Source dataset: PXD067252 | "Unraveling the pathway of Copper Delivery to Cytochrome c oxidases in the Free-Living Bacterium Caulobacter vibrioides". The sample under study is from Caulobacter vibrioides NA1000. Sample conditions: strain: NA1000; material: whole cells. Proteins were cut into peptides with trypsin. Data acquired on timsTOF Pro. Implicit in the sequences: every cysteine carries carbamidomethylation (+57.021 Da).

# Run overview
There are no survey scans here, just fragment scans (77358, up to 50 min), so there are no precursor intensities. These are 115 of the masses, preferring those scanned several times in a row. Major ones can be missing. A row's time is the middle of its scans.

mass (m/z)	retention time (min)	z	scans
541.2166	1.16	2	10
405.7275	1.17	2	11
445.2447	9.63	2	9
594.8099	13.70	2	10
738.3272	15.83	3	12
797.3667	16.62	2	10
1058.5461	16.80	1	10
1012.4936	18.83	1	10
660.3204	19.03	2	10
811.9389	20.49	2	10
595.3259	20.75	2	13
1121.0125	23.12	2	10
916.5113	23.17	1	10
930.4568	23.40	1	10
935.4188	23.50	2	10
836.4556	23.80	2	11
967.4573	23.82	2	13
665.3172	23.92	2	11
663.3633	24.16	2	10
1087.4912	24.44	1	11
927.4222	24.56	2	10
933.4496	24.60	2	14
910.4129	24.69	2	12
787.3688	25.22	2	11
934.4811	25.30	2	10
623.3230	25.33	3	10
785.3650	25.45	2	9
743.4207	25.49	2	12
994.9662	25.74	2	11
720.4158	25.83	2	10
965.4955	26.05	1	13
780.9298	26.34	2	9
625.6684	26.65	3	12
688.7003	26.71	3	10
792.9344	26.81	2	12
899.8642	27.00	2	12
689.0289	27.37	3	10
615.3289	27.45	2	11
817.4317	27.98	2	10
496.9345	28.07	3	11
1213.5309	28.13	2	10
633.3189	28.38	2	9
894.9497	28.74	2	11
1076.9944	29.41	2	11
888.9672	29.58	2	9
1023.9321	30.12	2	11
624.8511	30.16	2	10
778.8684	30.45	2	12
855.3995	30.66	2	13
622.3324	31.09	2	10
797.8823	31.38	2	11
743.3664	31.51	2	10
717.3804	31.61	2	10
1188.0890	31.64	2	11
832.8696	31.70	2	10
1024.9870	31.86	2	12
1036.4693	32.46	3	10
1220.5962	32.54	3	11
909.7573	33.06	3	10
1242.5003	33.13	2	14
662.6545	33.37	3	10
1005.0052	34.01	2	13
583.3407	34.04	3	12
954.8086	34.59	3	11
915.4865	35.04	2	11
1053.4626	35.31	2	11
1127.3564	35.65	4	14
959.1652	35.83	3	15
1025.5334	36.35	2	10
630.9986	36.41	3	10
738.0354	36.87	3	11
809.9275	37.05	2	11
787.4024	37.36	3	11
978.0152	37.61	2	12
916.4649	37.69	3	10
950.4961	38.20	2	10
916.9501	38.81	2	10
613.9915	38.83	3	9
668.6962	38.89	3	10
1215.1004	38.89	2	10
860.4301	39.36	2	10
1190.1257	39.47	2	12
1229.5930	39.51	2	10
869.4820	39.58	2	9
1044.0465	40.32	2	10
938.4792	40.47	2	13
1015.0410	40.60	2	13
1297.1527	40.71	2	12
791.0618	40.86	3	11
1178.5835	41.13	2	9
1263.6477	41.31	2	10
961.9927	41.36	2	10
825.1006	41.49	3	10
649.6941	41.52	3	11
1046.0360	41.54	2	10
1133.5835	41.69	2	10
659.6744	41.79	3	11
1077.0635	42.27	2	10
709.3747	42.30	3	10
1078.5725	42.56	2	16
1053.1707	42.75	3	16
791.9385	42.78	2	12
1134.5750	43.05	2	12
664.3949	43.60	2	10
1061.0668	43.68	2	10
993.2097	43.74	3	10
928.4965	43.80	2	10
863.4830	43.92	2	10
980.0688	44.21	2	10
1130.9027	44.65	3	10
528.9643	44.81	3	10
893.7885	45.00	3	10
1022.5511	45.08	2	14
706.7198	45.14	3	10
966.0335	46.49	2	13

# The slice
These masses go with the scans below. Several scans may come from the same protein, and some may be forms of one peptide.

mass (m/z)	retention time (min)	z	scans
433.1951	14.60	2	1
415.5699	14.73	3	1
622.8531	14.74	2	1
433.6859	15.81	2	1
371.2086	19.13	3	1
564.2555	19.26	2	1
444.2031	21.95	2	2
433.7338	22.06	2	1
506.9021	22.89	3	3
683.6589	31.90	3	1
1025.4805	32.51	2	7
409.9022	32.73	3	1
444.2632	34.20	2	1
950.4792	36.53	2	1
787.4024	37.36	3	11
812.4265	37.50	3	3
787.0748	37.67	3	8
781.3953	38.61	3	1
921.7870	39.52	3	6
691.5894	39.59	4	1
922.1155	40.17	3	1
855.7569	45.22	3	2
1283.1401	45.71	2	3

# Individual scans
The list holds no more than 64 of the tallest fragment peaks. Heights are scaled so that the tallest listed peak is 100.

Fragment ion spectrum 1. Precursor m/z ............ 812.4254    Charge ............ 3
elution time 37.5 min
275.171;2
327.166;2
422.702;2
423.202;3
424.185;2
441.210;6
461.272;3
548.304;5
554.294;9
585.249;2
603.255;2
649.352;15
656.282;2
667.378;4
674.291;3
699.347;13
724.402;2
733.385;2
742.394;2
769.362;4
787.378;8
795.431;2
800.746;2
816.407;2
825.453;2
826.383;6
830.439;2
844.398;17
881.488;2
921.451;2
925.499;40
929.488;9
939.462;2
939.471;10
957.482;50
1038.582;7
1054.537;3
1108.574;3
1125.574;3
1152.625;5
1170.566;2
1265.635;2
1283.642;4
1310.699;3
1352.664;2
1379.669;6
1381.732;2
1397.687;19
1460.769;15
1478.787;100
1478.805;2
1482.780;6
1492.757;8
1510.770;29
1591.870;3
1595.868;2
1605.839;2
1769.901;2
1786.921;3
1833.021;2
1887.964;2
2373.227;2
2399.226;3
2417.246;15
Possible sequences:
1. EKNCAALGIPAGTNIIYTSSVAGK	near certain
Annotated peaks: 275.171 (y3) | 461.272 (y5) | 548.304 (y6) | 649.352 (y7) | 925.499 (y9) | 1038.582 (y10) | 1152.625 (y11) | 1310.699 (y13) | 1381.732 (y14) | 1478.787 (y15) | 1591.870 (y16) | 881.488 (y18^2+) | 1833.021 (y19) | 603.255 (b5) | 674.291 (b6) | 787.378 (b7) | 844.398 (b8) | 422.702 (b8^2+) | 957.482 (b9) | 1054.537 (b10) | 1125.574 (b11) | 1283.642 (b13) | 1397.687 (b14) | 699.347 (b14^2+) | 1510.770 (b15) | 1786.921 (b17) | 1887.964 (b18) | 1460.769 (y15-H2O) | 585.249 (b5-H2O) | 656.282 (b6-H2O) | 769.362 (b7-H2O) | 826.383 (b8-H2O) | 939.471 (b9-H2O) | 1265.635 (b13-H2O) | 1379.669 (b14-H2O) | 1492.757 (b15-H2O) | 1605.839 (b16-H2O) | 1769.901 (b17-NH3) | 816.407 (a8) | 929.488 (a9) | 1482.780 (a15) | 327.166 (PAGT internal) | 441.210 (PAGTN internal) | 554.294 (PAGTNI internal)

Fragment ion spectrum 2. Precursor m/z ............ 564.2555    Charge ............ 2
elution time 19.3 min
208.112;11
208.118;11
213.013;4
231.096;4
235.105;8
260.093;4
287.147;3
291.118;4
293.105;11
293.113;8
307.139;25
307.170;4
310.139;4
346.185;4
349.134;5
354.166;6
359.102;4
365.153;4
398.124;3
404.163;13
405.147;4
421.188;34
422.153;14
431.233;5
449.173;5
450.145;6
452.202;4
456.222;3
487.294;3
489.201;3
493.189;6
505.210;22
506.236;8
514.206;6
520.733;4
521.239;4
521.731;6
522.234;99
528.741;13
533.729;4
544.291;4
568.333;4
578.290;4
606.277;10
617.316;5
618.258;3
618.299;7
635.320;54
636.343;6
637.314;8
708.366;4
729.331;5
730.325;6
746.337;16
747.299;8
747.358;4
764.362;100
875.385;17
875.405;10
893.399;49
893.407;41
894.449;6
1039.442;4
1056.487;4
Possible sequences:
1. AYEEITNCK	near certain
Annotated peaks: 307.139 (y2) | 421.188 (y3) | 522.234 (y4) | 635.320 (y5) | 764.362 (y6) | 893.399 (y7) | 1056.487 (y8) | 528.741 (y8^2+) | 235.105 (b2) | 493.189 (b4) | 606.277 (b5) | 404.163 (y3-NH3) | 505.210 (y4-NH3) | 617.316 (y5-H2O) | 618.299 (y5-NH3) | 746.337 (y6-H2O) | 875.385 (y7-H2O) | 1039.442 (y8-NH3) | 293.113 (YE internal) | 422.153 (YEE internal)

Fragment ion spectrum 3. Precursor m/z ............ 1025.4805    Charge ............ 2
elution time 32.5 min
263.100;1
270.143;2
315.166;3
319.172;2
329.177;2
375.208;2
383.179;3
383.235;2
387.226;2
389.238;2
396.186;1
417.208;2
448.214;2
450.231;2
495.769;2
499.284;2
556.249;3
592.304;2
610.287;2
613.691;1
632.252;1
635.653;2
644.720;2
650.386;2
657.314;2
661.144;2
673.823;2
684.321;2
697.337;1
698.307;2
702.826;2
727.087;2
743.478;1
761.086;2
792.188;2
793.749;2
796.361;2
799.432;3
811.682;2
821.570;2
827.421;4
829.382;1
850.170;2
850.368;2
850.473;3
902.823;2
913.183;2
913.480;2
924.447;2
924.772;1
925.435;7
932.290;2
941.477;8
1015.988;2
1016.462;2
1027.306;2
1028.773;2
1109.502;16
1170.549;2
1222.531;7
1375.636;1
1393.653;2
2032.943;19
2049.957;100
Possible sequences:
1. VTNIGGDGLNPN(deam)TDFSQGSR	toss-up
2. VTNIGGDGLNPNTDFSQ(deam)GSR	long shot
Annotated peaks, assuming the first: 319.172 (y3) | 796.361 (y7) | 1109.502 (y10) | 1393.653 (y13) | 925.435 (y18^2+) | 315.166 (b3) | 657.314 (b7) | 827.421 (b9) | 941.477 (b10) | 1375.636 (y13-H2O) | 924.447 (b10-NH3) | 799.432 (a9) | 913.480 (a10) | 1016.462 (precursor-H2O^2+) | 2049.957 (precursor)

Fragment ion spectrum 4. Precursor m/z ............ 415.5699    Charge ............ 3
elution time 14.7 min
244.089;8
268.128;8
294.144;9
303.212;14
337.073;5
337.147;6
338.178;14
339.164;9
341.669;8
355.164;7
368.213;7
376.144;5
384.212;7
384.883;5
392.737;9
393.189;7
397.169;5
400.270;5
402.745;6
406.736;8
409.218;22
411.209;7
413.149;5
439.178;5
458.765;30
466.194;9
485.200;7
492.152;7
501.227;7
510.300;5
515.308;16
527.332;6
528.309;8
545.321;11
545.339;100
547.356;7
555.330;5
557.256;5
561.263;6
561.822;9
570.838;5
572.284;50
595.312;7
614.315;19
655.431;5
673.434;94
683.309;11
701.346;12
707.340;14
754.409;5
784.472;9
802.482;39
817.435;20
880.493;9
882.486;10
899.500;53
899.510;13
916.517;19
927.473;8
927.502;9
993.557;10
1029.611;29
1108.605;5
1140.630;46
Possible sequences:
1. SQLNEKELKR	near certain
Annotated peaks: 303.212 (y2) | 545.339 (y4) | 673.434 (y5) | 802.482 (y6) | 916.517 (y7) | 458.765 (y7^2+) | 1029.611 (y8) | 515.308 (y8^2+) | 527.332 (y4-H2O) | 528.309 (y4-NH3) | 655.431 (y5-H2O) | 784.472 (y6-H2O) | 392.737 (y6-H2O^2+) | 899.500 (y7-NH3) | 1140.630 (y9-NH3) | 501.227 (NEKE internal)

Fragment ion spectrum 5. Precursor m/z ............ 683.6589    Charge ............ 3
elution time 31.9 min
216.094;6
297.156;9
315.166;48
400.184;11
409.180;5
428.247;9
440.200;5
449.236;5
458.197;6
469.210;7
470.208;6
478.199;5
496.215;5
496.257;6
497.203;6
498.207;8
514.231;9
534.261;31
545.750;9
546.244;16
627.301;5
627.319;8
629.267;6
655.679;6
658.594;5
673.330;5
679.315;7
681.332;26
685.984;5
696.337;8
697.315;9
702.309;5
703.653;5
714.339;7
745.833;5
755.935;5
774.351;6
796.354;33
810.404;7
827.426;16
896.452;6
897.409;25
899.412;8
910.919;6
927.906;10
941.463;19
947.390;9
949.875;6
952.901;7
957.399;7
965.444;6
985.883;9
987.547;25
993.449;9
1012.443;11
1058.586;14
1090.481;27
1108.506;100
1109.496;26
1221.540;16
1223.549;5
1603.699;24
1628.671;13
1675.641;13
Possible sequences:
1. VTNIGGDGLNPNTDFSQGSR	very likely
Annotated peaks: 534.261 (y5) | 681.332 (y6) | 796.354 (y7) | 897.409 (y8) | 1108.506 (y10) | 315.166 (b3) | 428.247 (b4) | 714.339 (b8) | 827.426 (b9) | 941.463 (b10) | 440.200 (y8-H2O^2+) | 993.449 (y9-H2O) | 1090.481 (y10-H2O) | 545.750 (y10-H2O^2+) | 546.244 (y10-NH3^2+) | 745.833 (y14-NH3^2+) | 774.351 (y15-NH3^2+) | 1603.699 (y16-H2O) | 297.156 (b3-H2O) | 696.337 (b8-H2O) | 697.315 (b8-NH3) | 810.404 (b9-NH3) | 400.184 (DGLN internal)

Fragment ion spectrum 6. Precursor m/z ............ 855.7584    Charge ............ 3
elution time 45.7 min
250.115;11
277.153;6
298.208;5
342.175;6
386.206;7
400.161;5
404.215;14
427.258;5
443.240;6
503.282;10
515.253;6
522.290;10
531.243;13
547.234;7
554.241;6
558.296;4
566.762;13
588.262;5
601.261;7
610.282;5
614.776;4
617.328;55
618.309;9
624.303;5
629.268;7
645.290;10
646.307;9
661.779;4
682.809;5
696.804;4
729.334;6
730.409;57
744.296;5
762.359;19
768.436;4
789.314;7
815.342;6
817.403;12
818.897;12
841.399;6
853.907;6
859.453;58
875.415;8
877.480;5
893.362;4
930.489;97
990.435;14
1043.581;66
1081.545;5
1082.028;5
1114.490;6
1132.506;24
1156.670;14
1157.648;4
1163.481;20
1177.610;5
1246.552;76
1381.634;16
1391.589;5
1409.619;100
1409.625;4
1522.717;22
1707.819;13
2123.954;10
Possible sequences:
1. VFGPGGMTQDAANYLLAEINVQEK	near certain
Annotated peaks: 404.215 (y3) | 503.282 (y4) | 617.328 (y5) | 730.409 (y6) | 859.453 (y7) | 930.489 (y8) | 1043.581 (y9) | 522.290 (y9^2+) | 1156.670 (y10) | 646.307 (b7) | 875.415 (b9) | 990.435 (b10) | 1132.506 (b12) | 1246.552 (b13) | 1409.619 (b14) | 1522.717 (b15) | 386.206 (y3-H2O) | 729.334 (b8-H2O) | 1114.490 (b12-H2O) | 1391.589 (b14-H2O) | 618.309 (a7) | 277.153 (YL internal) | 342.175 (NVQ internal) | 427.258 (LLAE internal)

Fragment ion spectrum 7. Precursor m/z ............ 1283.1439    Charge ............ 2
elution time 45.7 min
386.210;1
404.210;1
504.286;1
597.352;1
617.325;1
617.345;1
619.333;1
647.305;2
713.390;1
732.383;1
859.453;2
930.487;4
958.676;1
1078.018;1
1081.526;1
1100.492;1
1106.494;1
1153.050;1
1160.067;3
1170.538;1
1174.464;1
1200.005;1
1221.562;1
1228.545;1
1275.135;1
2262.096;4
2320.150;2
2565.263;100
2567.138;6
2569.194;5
The same neutral mass as scan 6, at another charge and at about the same time. Recurring here: that scan's y3, y5, y7 and y8.
Possible sequences:
1. VFGPGGMTQDAANYLLAEINVQEK	very likely
Annotated peaks: 404.210 (y3) | 617.325 (y5) | 859.453 (y7) | 930.487 (y8) | 2262.096 (y21) | 1160.067 (y22^2+) | 713.390 (y6-NH3) | 1228.545 (b13-H2O) | 2565.263 (precursor)

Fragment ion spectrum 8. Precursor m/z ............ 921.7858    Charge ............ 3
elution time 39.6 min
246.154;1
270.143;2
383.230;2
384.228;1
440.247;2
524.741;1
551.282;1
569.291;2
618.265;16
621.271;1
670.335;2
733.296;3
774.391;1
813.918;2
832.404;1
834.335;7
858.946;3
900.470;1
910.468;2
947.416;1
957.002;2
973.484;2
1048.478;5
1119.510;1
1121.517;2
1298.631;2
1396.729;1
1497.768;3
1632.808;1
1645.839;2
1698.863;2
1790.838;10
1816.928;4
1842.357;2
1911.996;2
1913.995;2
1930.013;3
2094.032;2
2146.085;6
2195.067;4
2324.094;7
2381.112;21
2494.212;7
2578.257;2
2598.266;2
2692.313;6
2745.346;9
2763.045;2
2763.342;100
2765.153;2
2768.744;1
Possible sequences:
1. APTLGETFRPPTQTFATITDPCDAR	near certain
Annotated peaks: 246.154 (y2) | 618.265 (y5) | 733.296 (y6) | 834.335 (y7) | 947.416 (y8) | 1048.478 (y9) | 524.741 (y9^2+) | 1119.510 (y10) | 1790.838 (y16) | 2094.032 (y18) | 2195.067 (y19) | 2324.094 (y20) | 2381.112 (y21) | 2494.212 (y22) | 2692.313 (y24) | 270.143 (b3) | 383.230 (b4) | 440.247 (b5) | 569.291 (b6) | 670.335 (b7) | 1396.729 (b13) | 1497.768 (b14) | 1816.928 (b17) | 1930.013 (b18) | 2146.085 (b20) | 2578.257 (y23-NH3) | 551.282 (b6-H2O) | 813.918 (b15-H2O^2+) | 1698.863 (b16-NH3) | 1911.996 (b18-H2O) | 957.002 (b18-NH3^2+) | 2763.342 (precursor)

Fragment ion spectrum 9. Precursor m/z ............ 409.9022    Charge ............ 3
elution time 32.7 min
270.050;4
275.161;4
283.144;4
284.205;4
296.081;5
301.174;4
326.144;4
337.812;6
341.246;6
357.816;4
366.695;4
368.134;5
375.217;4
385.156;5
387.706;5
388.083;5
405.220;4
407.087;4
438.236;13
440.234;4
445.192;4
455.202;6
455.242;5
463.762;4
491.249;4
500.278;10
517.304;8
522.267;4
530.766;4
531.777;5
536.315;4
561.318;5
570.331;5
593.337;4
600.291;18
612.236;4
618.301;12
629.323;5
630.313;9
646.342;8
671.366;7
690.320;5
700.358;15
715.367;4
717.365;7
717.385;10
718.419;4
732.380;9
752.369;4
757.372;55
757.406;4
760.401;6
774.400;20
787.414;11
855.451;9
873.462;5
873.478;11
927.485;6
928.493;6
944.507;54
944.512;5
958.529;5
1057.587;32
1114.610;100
Possible sequences:
1. IGLAVGAEWRR	near certain
Annotated peaks: 517.304 (y3) | 646.342 (y4) | 717.385 (y5) | 774.400 (y6) | 387.706 (y6^2+) | 873.462 (y7) | 944.507 (y8) | 1057.587 (y9) | 1114.610 (y10) | 500.278 (y3-NH3) | 629.323 (y4-NH3) | 700.358 (y5-NH3) | 757.372 (y6-NH3) | 855.451 (y7-H2O) | 927.485 (y8-NH3) | 928.493 (y8-NH3 M+1)

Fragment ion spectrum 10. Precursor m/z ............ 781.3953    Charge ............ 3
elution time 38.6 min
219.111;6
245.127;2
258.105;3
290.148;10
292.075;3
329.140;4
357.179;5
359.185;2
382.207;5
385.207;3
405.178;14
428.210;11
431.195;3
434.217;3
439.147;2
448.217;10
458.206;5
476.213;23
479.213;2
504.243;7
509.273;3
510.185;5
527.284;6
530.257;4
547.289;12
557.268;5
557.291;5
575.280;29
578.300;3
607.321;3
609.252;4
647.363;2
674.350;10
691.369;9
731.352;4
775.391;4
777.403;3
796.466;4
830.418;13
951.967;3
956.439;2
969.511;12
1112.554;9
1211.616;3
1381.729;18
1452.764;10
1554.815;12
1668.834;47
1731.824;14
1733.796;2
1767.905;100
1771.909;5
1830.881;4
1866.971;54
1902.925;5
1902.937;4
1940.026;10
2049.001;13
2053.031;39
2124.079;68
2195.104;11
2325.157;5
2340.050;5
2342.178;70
Possible sequences:
1. FAADAVVDTAGIVN(-nh3)GKPGEIVCR	likely
Annotated peaks: 434.217 (y3) | 830.418 (y7) | 1112.554 (y10) | 1211.616 (y11) | 1381.729 (y13) | 691.369 (y13^2+) | 1452.764 (y14) | 777.403 (y15^2+) | 1668.834 (y16) | 1767.905 (y17) | 1866.971 (y18) | 969.511 (y19^2+) | 2053.031 (y20) | 2124.079 (y21) | 2195.104 (y22) | 219.111 (b2) | 290.148 (b3) | 405.178 (b4) | 476.213 (b5) | 575.280 (b6) | 674.350 (b7) | 458.206 (b5-H2O) | 557.268 (b6-H2O) | 448.217 (a5) | 547.289 (a6) | 775.391 (precursor-H2O^3+) | 2342.178 (precursor) | 357.179 (ADAV internal) | 382.207 (VN(-nh3)GK internal) | 385.207 (DAVV internal)

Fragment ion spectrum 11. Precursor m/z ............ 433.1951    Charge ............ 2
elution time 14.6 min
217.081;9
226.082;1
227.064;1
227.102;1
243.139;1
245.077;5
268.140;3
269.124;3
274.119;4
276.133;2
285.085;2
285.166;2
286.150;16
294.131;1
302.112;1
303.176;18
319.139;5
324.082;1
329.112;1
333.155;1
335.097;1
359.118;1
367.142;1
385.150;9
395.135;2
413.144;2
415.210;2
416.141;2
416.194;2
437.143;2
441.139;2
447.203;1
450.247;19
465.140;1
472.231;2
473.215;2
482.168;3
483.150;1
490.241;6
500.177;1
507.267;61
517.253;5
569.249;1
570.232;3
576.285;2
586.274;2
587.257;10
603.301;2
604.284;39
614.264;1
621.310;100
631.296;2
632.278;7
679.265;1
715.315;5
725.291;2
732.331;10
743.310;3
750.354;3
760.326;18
Possible sequences:
1. DENGFQR	near certain
Annotated peaks: 303.176 (y2) | 450.247 (y3) | 507.267 (y4) | 621.310 (y5) | 750.354 (y6) | 245.077 (b2) | 359.118 (b3) | 416.141 (b4) | 285.166 (y2-H2O) | 286.150 (y2-NH3) | 490.241 (y4-NH3) | 604.284 (y5-NH3) | 227.064 (b2-H2O) | 217.081 (a2) | 276.133 (FQ internal) | 319.139 (NGF internal) | 333.155 (GFQ internal)

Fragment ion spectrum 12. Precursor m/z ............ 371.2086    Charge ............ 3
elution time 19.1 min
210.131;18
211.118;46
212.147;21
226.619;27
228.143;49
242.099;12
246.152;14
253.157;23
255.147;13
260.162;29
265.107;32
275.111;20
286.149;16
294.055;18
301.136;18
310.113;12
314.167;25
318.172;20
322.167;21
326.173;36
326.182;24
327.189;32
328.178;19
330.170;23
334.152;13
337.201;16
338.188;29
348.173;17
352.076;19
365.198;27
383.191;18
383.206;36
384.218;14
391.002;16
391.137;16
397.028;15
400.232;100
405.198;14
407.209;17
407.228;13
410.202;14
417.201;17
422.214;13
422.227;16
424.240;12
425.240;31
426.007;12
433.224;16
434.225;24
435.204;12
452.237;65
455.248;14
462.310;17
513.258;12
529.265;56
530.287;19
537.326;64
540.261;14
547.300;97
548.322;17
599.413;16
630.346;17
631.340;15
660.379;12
Possible sequences:
1. ARHSLFGPAR	near certain
Annotated peaks: 246.152 (y2) | 400.232 (y4) | 547.300 (y5) | 660.379 (y6) | 228.143 (b2) | 365.198 (b3) | 452.237 (b4) | 226.619 (b4^2+) | 326.182 (y3-NH3) | 383.206 (y4-NH3) | 210.131 (b2-H2O) | 211.118 (b2-NH3) | 348.173 (b3-NH3) | 434.225 (b4-H2O) | 435.204 (b4-NH3) | 337.201 (a3) | 424.240 (a4)

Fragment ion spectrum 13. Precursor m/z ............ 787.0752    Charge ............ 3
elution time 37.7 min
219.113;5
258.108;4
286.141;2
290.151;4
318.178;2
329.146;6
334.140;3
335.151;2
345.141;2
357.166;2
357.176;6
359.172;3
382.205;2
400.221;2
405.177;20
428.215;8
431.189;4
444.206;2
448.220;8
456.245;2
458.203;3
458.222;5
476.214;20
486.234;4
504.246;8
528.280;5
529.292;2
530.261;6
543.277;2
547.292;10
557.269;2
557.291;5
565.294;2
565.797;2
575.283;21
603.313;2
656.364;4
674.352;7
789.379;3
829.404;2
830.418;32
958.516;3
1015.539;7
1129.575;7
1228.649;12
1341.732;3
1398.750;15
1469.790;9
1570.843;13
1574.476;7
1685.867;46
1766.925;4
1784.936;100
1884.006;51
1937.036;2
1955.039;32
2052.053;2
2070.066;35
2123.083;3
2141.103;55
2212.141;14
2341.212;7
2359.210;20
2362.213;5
Possible sequences:
1. FAADAVVDTAGIVNGKPGEIVCR	near certain
Annotated peaks: 335.151 (y2) | 830.418 (y7) | 958.516 (y8) | 1015.539 (y9) | 1129.575 (y10) | 565.294 (y10^2+) | 1228.649 (y11) | 1341.732 (y12) | 1398.750 (y13) | 1469.790 (y14) | 1570.843 (y15) | 1685.867 (y16) | 1784.936 (y17) | 1884.006 (y18) | 1955.039 (y19) | 2070.066 (y20) | 2141.103 (y21) | 2212.141 (y22) | 219.113 (b2) | 290.151 (b3) | 405.177 (b4) | 476.214 (b5) | 575.283 (b6) | 674.352 (b7) | 789.379 (b8) | 529.292 (y4-H2O) | 1766.925 (y17-H2O) | 1937.036 (y19-H2O) | 2052.053 (y20-H2O) | 2123.083 (y21-H2O) | 458.203 (b5-H2O) | 557.269 (b6-H2O) | 448.220 (a5) | 547.292 (a6) | 2359.210 (precursor) | 258.108 (AAD internal) | 286.141 (DAV internal) | 329.146 (AADA internal) | 345.141 (DTAG internal) | 357.176 (ADAV internal) | 565.797 (y10^2+ M+1)

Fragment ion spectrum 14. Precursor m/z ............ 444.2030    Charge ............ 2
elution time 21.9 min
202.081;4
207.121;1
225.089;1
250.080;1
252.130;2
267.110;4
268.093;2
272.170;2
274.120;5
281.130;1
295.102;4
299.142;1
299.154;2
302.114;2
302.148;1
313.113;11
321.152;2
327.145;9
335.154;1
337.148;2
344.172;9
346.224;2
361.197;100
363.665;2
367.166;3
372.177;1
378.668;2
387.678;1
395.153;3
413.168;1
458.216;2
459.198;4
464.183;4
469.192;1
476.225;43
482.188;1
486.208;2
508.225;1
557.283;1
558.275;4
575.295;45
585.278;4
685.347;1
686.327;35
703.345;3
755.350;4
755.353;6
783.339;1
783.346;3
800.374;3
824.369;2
Possible sequences:
1. DS(-h2o)QVDWR	likely
2. D(-h2o)SQVDWR	long shot
Annotated peaks, assuming the first: 361.197 (y2) | 476.225 (y3) | 575.295 (y4) | 703.345 (y5) | 313.113 (b3) | 344.172 (y2-NH3) | 458.216 (y3-H2O) | 459.198 (y3-NH3) | 557.283 (y4-H2O) | 558.275 (y4-NH3) | 685.347 (y5-H2O) | 686.327 (y5-NH3) | 755.350 (y6-NH3) | 295.102 (b3-H2O) | 395.153 (b4-NH3) | 274.120 (DW-CO internal) | 302.114 (DW internal)

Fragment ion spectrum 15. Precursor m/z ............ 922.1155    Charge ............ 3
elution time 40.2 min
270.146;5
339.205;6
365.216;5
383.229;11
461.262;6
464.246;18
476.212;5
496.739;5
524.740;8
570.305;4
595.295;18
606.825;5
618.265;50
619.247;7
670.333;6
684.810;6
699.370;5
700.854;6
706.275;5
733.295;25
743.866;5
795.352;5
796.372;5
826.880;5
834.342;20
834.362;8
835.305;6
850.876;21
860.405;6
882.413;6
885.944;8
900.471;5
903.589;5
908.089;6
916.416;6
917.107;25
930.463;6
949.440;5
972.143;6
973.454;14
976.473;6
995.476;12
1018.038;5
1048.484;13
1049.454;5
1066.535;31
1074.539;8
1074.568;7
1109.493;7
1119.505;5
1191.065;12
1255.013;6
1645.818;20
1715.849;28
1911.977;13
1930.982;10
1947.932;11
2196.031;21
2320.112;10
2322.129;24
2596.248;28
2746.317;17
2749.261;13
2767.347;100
Possible sequences:
1. APTLGETFRPPTQTFATITDPCDAR picked at isotope +1	likely
2. APTLGETFRPPTQ(deam)TFATITDPCDAR	long shot
Annotated peaks, assuming the first: 618.265 (y5) | 733.295 (y6) | 834.342 (y7) | 1048.484 (y9) | 524.740 (y9^2+) | 1119.505 (y10) | 1191.065 (y21^2+) | 270.146 (b3) | 383.229 (b4) | 670.333 (b7) | 1715.849 (b16) | 365.216 (b4-H2O) | 1911.977 (b18-H2O)

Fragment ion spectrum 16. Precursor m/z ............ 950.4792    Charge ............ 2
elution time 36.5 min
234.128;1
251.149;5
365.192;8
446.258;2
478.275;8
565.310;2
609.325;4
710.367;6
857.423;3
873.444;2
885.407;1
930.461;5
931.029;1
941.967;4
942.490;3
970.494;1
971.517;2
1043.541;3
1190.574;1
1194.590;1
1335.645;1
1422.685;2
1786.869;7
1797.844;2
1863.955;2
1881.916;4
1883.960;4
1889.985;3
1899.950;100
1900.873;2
Possible sequences:
1. IHNLSYELGYTYGELK	near certain
Annotated peaks: 446.258 (y4) | 609.325 (y5) | 710.367 (y6) | 873.444 (y7) | 930.461 (y8) | 1043.541 (y9) | 1335.645 (y11) | 1422.685 (y12) | 1786.869 (y15) | 251.149 (b2) | 365.192 (b3) | 478.275 (b4) | 565.310 (b5) | 857.423 (b7) | 970.494 (b8) | 1190.574 (b10) | 885.407 (y15-NH3^2+) | 941.967 (precursor-NH3^2+) | 1899.950 (precursor)

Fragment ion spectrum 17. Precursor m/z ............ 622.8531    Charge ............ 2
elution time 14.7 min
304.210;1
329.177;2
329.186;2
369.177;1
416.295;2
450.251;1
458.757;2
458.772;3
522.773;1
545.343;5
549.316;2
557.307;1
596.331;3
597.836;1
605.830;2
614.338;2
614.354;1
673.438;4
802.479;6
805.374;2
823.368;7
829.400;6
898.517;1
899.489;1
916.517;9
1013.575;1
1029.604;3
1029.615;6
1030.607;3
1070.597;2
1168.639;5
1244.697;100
Same neutral mass as scan 4, in a different charge state and at about the same time. Shared peaks include scan 4's y4, y5, y6, y7, y7^2+ and y8.
Possible sequences:
1. SQLNEKELKR	near certain
Annotated peaks: 416.295 (y3) | 545.343 (y4) | 673.438 (y5) | 802.479 (y6) | 916.517 (y7) | 458.757 (y7^2+) | 1029.604 (y8) | 329.186 (b3) | 829.400 (b7) | 1070.597 (b9) | 898.517 (y7-H2O) | 899.489 (y7-NH3) | 450.251 (y7-NH3^2+) | 614.338 (precursor-NH3^2+) | 1244.697 (precursor) | 1030.607 (y8 M+1)

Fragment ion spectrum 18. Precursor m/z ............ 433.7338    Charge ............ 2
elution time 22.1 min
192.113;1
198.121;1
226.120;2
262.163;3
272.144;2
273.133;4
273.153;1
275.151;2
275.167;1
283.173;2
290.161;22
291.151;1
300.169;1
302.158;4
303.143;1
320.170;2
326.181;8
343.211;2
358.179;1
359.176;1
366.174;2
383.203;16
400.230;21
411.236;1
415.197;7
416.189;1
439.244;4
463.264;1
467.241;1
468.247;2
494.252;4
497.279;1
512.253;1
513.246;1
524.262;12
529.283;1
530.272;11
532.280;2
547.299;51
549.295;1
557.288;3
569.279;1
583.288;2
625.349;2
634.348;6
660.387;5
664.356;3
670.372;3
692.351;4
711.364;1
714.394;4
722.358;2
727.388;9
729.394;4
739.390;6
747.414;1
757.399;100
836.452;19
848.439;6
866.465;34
Compared with scan 12, the neutral mass is about 245.15 Da lighter. Recurring here: scan 12's y4, y5 and y6.
Possible sequences:
1. HS(-h2o)LFGPAR	likely
Annotated peaks: 343.211 (y3) | 400.230 (y4) | 547.299 (y5) | 660.387 (y6) | 320.170 (b3) | 467.241 (b4) | 524.262 (b5) | 692.351 (b7) | 326.181 (y3-NH3) | 383.203 (y4-NH3) | 530.272 (y5-NH3) | 302.158 (b3-H2O) | 439.244 (a4) | 664.356 (a7) | 866.465 (precursor) | 226.120 (GPA internal)

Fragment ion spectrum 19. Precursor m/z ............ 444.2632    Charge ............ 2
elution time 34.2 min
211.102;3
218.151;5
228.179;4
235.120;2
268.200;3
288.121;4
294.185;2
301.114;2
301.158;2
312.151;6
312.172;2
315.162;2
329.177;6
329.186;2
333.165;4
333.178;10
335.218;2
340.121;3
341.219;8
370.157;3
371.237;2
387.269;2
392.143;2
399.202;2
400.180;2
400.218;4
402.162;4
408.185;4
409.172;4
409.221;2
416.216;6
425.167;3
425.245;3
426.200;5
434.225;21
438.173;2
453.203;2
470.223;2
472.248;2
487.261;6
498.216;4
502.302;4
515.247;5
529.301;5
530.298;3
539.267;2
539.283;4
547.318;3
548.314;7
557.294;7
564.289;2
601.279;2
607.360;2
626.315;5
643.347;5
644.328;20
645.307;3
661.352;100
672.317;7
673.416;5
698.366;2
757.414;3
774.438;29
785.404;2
Possible sequences:
1. LINLTDAK	near certain
Annotated peaks: 218.151 (y2) | 333.178 (y3) | 434.225 (y4) | 661.352 (y6) | 774.438 (y7) | 341.219 (b3) | 416.216 (y4-H2O) | 529.301 (y5-H2O) | 643.347 (y6-H2O) | 644.328 (y6-NH3) | 757.414 (y7-NH3) | 288.121 (TDA internal) | 329.186 (NLT internal)

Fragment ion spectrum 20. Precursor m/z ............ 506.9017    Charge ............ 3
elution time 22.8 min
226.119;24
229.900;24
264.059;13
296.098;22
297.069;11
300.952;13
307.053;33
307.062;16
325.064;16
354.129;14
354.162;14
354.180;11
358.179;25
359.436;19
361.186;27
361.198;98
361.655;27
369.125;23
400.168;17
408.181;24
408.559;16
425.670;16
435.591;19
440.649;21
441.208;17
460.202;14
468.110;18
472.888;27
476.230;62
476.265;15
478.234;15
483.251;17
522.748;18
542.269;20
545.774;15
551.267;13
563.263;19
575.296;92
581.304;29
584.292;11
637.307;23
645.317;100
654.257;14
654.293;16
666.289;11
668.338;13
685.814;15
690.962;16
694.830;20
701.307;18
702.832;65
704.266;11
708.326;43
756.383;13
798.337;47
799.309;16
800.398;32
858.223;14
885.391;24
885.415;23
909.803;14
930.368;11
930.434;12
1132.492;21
Possible sequences:
1. NDEVRDSQVDWR	very likely
Annotated peaks: 361.198 (y2) | 476.230 (y3) | 575.296 (y4) | 645.317 (y10^2+) | 702.832 (y11^2+) | 522.748 (y8-NH3^2+) | 798.337 (b7-H2O) | 400.168 (b7-NH3^2+)

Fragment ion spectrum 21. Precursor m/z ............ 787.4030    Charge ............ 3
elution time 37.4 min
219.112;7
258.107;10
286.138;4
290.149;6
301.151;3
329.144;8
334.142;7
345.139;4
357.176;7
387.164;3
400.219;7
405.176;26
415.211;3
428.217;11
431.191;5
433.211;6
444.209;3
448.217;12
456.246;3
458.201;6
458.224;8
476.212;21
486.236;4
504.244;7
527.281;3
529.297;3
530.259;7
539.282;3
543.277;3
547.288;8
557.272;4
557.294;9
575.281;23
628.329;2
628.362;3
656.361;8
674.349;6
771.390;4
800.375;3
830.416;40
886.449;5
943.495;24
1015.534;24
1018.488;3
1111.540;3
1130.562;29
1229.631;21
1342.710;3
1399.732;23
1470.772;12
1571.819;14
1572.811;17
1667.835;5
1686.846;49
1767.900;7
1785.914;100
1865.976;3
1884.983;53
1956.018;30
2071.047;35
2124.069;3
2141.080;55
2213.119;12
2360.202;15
Relative to scan 13, the neutral mass is about 0.98 Da heavier. Recurring here: scan 13's b2, b3, b4, b5, b6, b7, y7 and y9. Moved by the same mass: that scan's y10 to 1130.562, y11 to 1229.631, y12 to 1342.710, y13 to 1399.732, y14 to 1470.772.
Possible sequences:
1. FAADAVVDTAGIVN(deam)GKPGEIVCR	near certain
Annotated peaks: 830.416 (y7) | 1015.534 (y9) | 1130.562 (y10) | 1229.631 (y11) | 1342.710 (y12) | 1399.732 (y13) | 1470.772 (y14) | 1571.819 (y15) | 1686.846 (y16) | 1785.914 (y17) | 1884.983 (y18) | 1956.018 (y19) | 2071.047 (y20) | 2213.119 (y22) | 219.112 (b2) | 290.149 (b3) | 405.176 (b4) | 476.212 (b5) | 575.281 (b6) | 674.349 (b7) | 1018.488 (b11) | 1767.900 (y17-H2O) | 2124.069 (y21-H2O) | 387.164 (b4-H2O) | 458.201 (b5-H2O) | 557.272 (b6-H2O) | 1667.835 (b18-NH3) | 448.217 (a5) | 547.288 (a6) | 2360.202 (precursor) | 258.107 (AAD internal) | 286.138 (DAV internal) | 301.151 (N(deam)GK internal) | 329.144 (AADA internal) | 345.139 (DTAG internal) | 357.176 (ADAV internal) | 400.219 (VN(deam)GK internal) | 1572.811 (y15 M+1)

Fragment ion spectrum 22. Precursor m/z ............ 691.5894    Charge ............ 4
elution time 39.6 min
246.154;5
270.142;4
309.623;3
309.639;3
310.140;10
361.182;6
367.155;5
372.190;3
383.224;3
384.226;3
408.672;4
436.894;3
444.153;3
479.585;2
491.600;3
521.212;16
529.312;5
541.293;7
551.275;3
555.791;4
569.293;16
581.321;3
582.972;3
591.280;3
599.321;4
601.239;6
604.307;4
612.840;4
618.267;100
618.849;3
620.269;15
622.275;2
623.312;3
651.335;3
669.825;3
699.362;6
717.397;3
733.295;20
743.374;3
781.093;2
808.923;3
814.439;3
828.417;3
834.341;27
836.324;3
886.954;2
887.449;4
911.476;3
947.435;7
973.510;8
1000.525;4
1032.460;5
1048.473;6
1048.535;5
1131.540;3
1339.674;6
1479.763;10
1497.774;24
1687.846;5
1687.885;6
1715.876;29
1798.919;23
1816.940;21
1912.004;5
The same neutral mass as scan 8, at another charge and at about the same time. Shared peaks include that scan's b14, b17, y2, y5, y6, y7, y8 and y9.
Possible sequences:
1. APTLGETFRPPTQTFATITDPCDAR	near certain
Annotated peaks: 246.154 (y2) | 361.182 (y3) | 521.212 (y4) | 618.267 (y5) | 309.639 (y5^2+) | 733.295 (y6) | 367.155 (y6^2+) | 834.341 (y7) | 947.435 (y8) | 1048.473 (y9) | 270.142 (b3) | 383.224 (b4) | 569.293 (b6) | 973.510 (b9) | 1497.774 (b14) | 1715.876 (b16) | 1816.940 (b17) | 601.239 (y5-NH3) | 408.672 (y7-H2O^2+) | 551.275 (b6-H2O) | 1479.763 (b14-H2O) | 1798.919 (b17-H2O) | 1912.004 (b18-H2O) | 1687.885 (a16) | 444.153 (PCDA internal)

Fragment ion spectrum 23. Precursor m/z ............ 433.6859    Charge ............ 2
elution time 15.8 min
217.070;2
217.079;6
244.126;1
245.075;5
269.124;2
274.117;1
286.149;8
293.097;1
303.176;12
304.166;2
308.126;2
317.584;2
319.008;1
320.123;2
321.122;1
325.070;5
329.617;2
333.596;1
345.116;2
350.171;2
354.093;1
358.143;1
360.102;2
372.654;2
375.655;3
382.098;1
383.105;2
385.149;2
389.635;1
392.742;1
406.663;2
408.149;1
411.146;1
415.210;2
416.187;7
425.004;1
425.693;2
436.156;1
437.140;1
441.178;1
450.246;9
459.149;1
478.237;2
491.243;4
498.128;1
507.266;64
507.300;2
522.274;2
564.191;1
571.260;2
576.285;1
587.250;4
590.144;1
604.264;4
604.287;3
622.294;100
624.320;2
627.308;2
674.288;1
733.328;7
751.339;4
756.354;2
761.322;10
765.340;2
Relative to scan 11, this peptide measures about 0.98 Da heavier. Recurring here: that scan's b2, y2, y3 and y4. Moved by the same mass: scan 11's b3 to 360.102, y5 to 622.294, y6 to 751.339.
Possible sequences:
1. DEN(deam)GFQR	near certain
Annotated peaks: 303.176 (y2) | 450.246 (y3) | 507.266 (y4) | 622.294 (y5) | 751.339 (y6) | 245.075 (b2) | 360.102 (b3) | 564.191 (b5) | 286.149 (y2-NH3) | 733.328 (y6-H2O) | 217.079 (a2) | 320.123 (N(deam)GF internal)

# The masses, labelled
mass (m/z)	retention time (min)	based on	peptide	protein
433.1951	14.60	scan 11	DENGFQR	TonB-dependent receptor (Q9A430)
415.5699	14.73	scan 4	SQLNEKELKR	TonB-dependent receptor (Q9A430)
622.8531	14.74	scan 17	SQLNEKELKR	TonB-dependent receptor (Q9A430)
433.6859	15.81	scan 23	DEN(deam)GFQR	TonB-dependent receptor (Q9A430)
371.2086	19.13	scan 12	ARHSLFGPAR	TonB-dependent receptor (Q9A430)
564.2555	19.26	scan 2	AYEEITNCK	TonB-dependent receptor (Q9A430)
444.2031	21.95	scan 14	DS(-h2o)QVDWR (site uncertain)	TonB-dependent receptor (Q9A430)
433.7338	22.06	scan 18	HS(-h2o)LFGPAR (uncertain)	TonB-dependent receptor (Q9A430), if the peptide is right
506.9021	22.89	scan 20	NDEVRDSQVDWR	TonB-dependent receptor (Q9A430)
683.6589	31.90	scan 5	VTNIGGDGLNPNTDFSQGSR	TonB-dependent receptor (Q9A430)
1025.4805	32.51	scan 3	VTNIGGDGLNPN(deam)TDFSQGSR (only a guess)	TonB-dependent receptor (Q9A430), if the peptide is right
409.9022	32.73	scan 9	IGLAVGAEWRR	TonB-dependent receptor (Q9A430)
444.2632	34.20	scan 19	LINLTDAK	TonB-dependent receptor (Q9A430)
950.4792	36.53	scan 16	IHNLSYELGYTYGELK	TonB-dependent receptor (Q9A430)
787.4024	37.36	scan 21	FAADAVVDTAGIVN(deam)GKPGEIVCR	TonB-dependent receptor (Q9A430)
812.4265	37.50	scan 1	EKNCAALGIPAGTNIIYTSSVAGK	TonB-dependent receptor (Q9A430)
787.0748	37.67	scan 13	FAADAVVDTAGIVNGKPGEIVCR	TonB-dependent receptor (Q9A430)
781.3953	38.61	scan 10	FAADAVVDTAGIVN(-nh3)GKPGEIVCR (uncertain)	TonB-dependent receptor (Q9A430), if the peptide is right
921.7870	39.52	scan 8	APTLGETFRPPTQTFATITDPCDAR	TonB-dependent receptor (Q9A430)
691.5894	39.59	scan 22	APTLGETFRPPTQTFATITDPCDAR	TonB-dependent receptor (Q9A430)
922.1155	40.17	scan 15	APTLGETFRPPTQTFATITDPCDAR picked at isotope +1 (uncertain)	TonB-dependent receptor (Q9A430)
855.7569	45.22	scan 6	VFGPGGMTQDAANYLLAEINVQEK	TonB-dependent receptor (Q9A430)
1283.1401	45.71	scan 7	VFGPGGMTQDAANYLLAEINVQEK	TonB-dependent receptor (Q9A430)

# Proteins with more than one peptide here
- Scans 1, 2, 4, 5, 6, 7, 8, 9, 11, 12, 13, 14, 15, 16, 17, 19, 20, 21, 22 and 23: 14 peptides of TonB-dependent receptor (CC_3013, Q9A430). These scans cover residues 238-249, 350-376, 486-505, 520-535, 550-572, 604-612, 616-639, 662-672, 769-793, 795-802 and 808-831 of its 1105 residues. Scans 3, 10 and 18 may belong here too.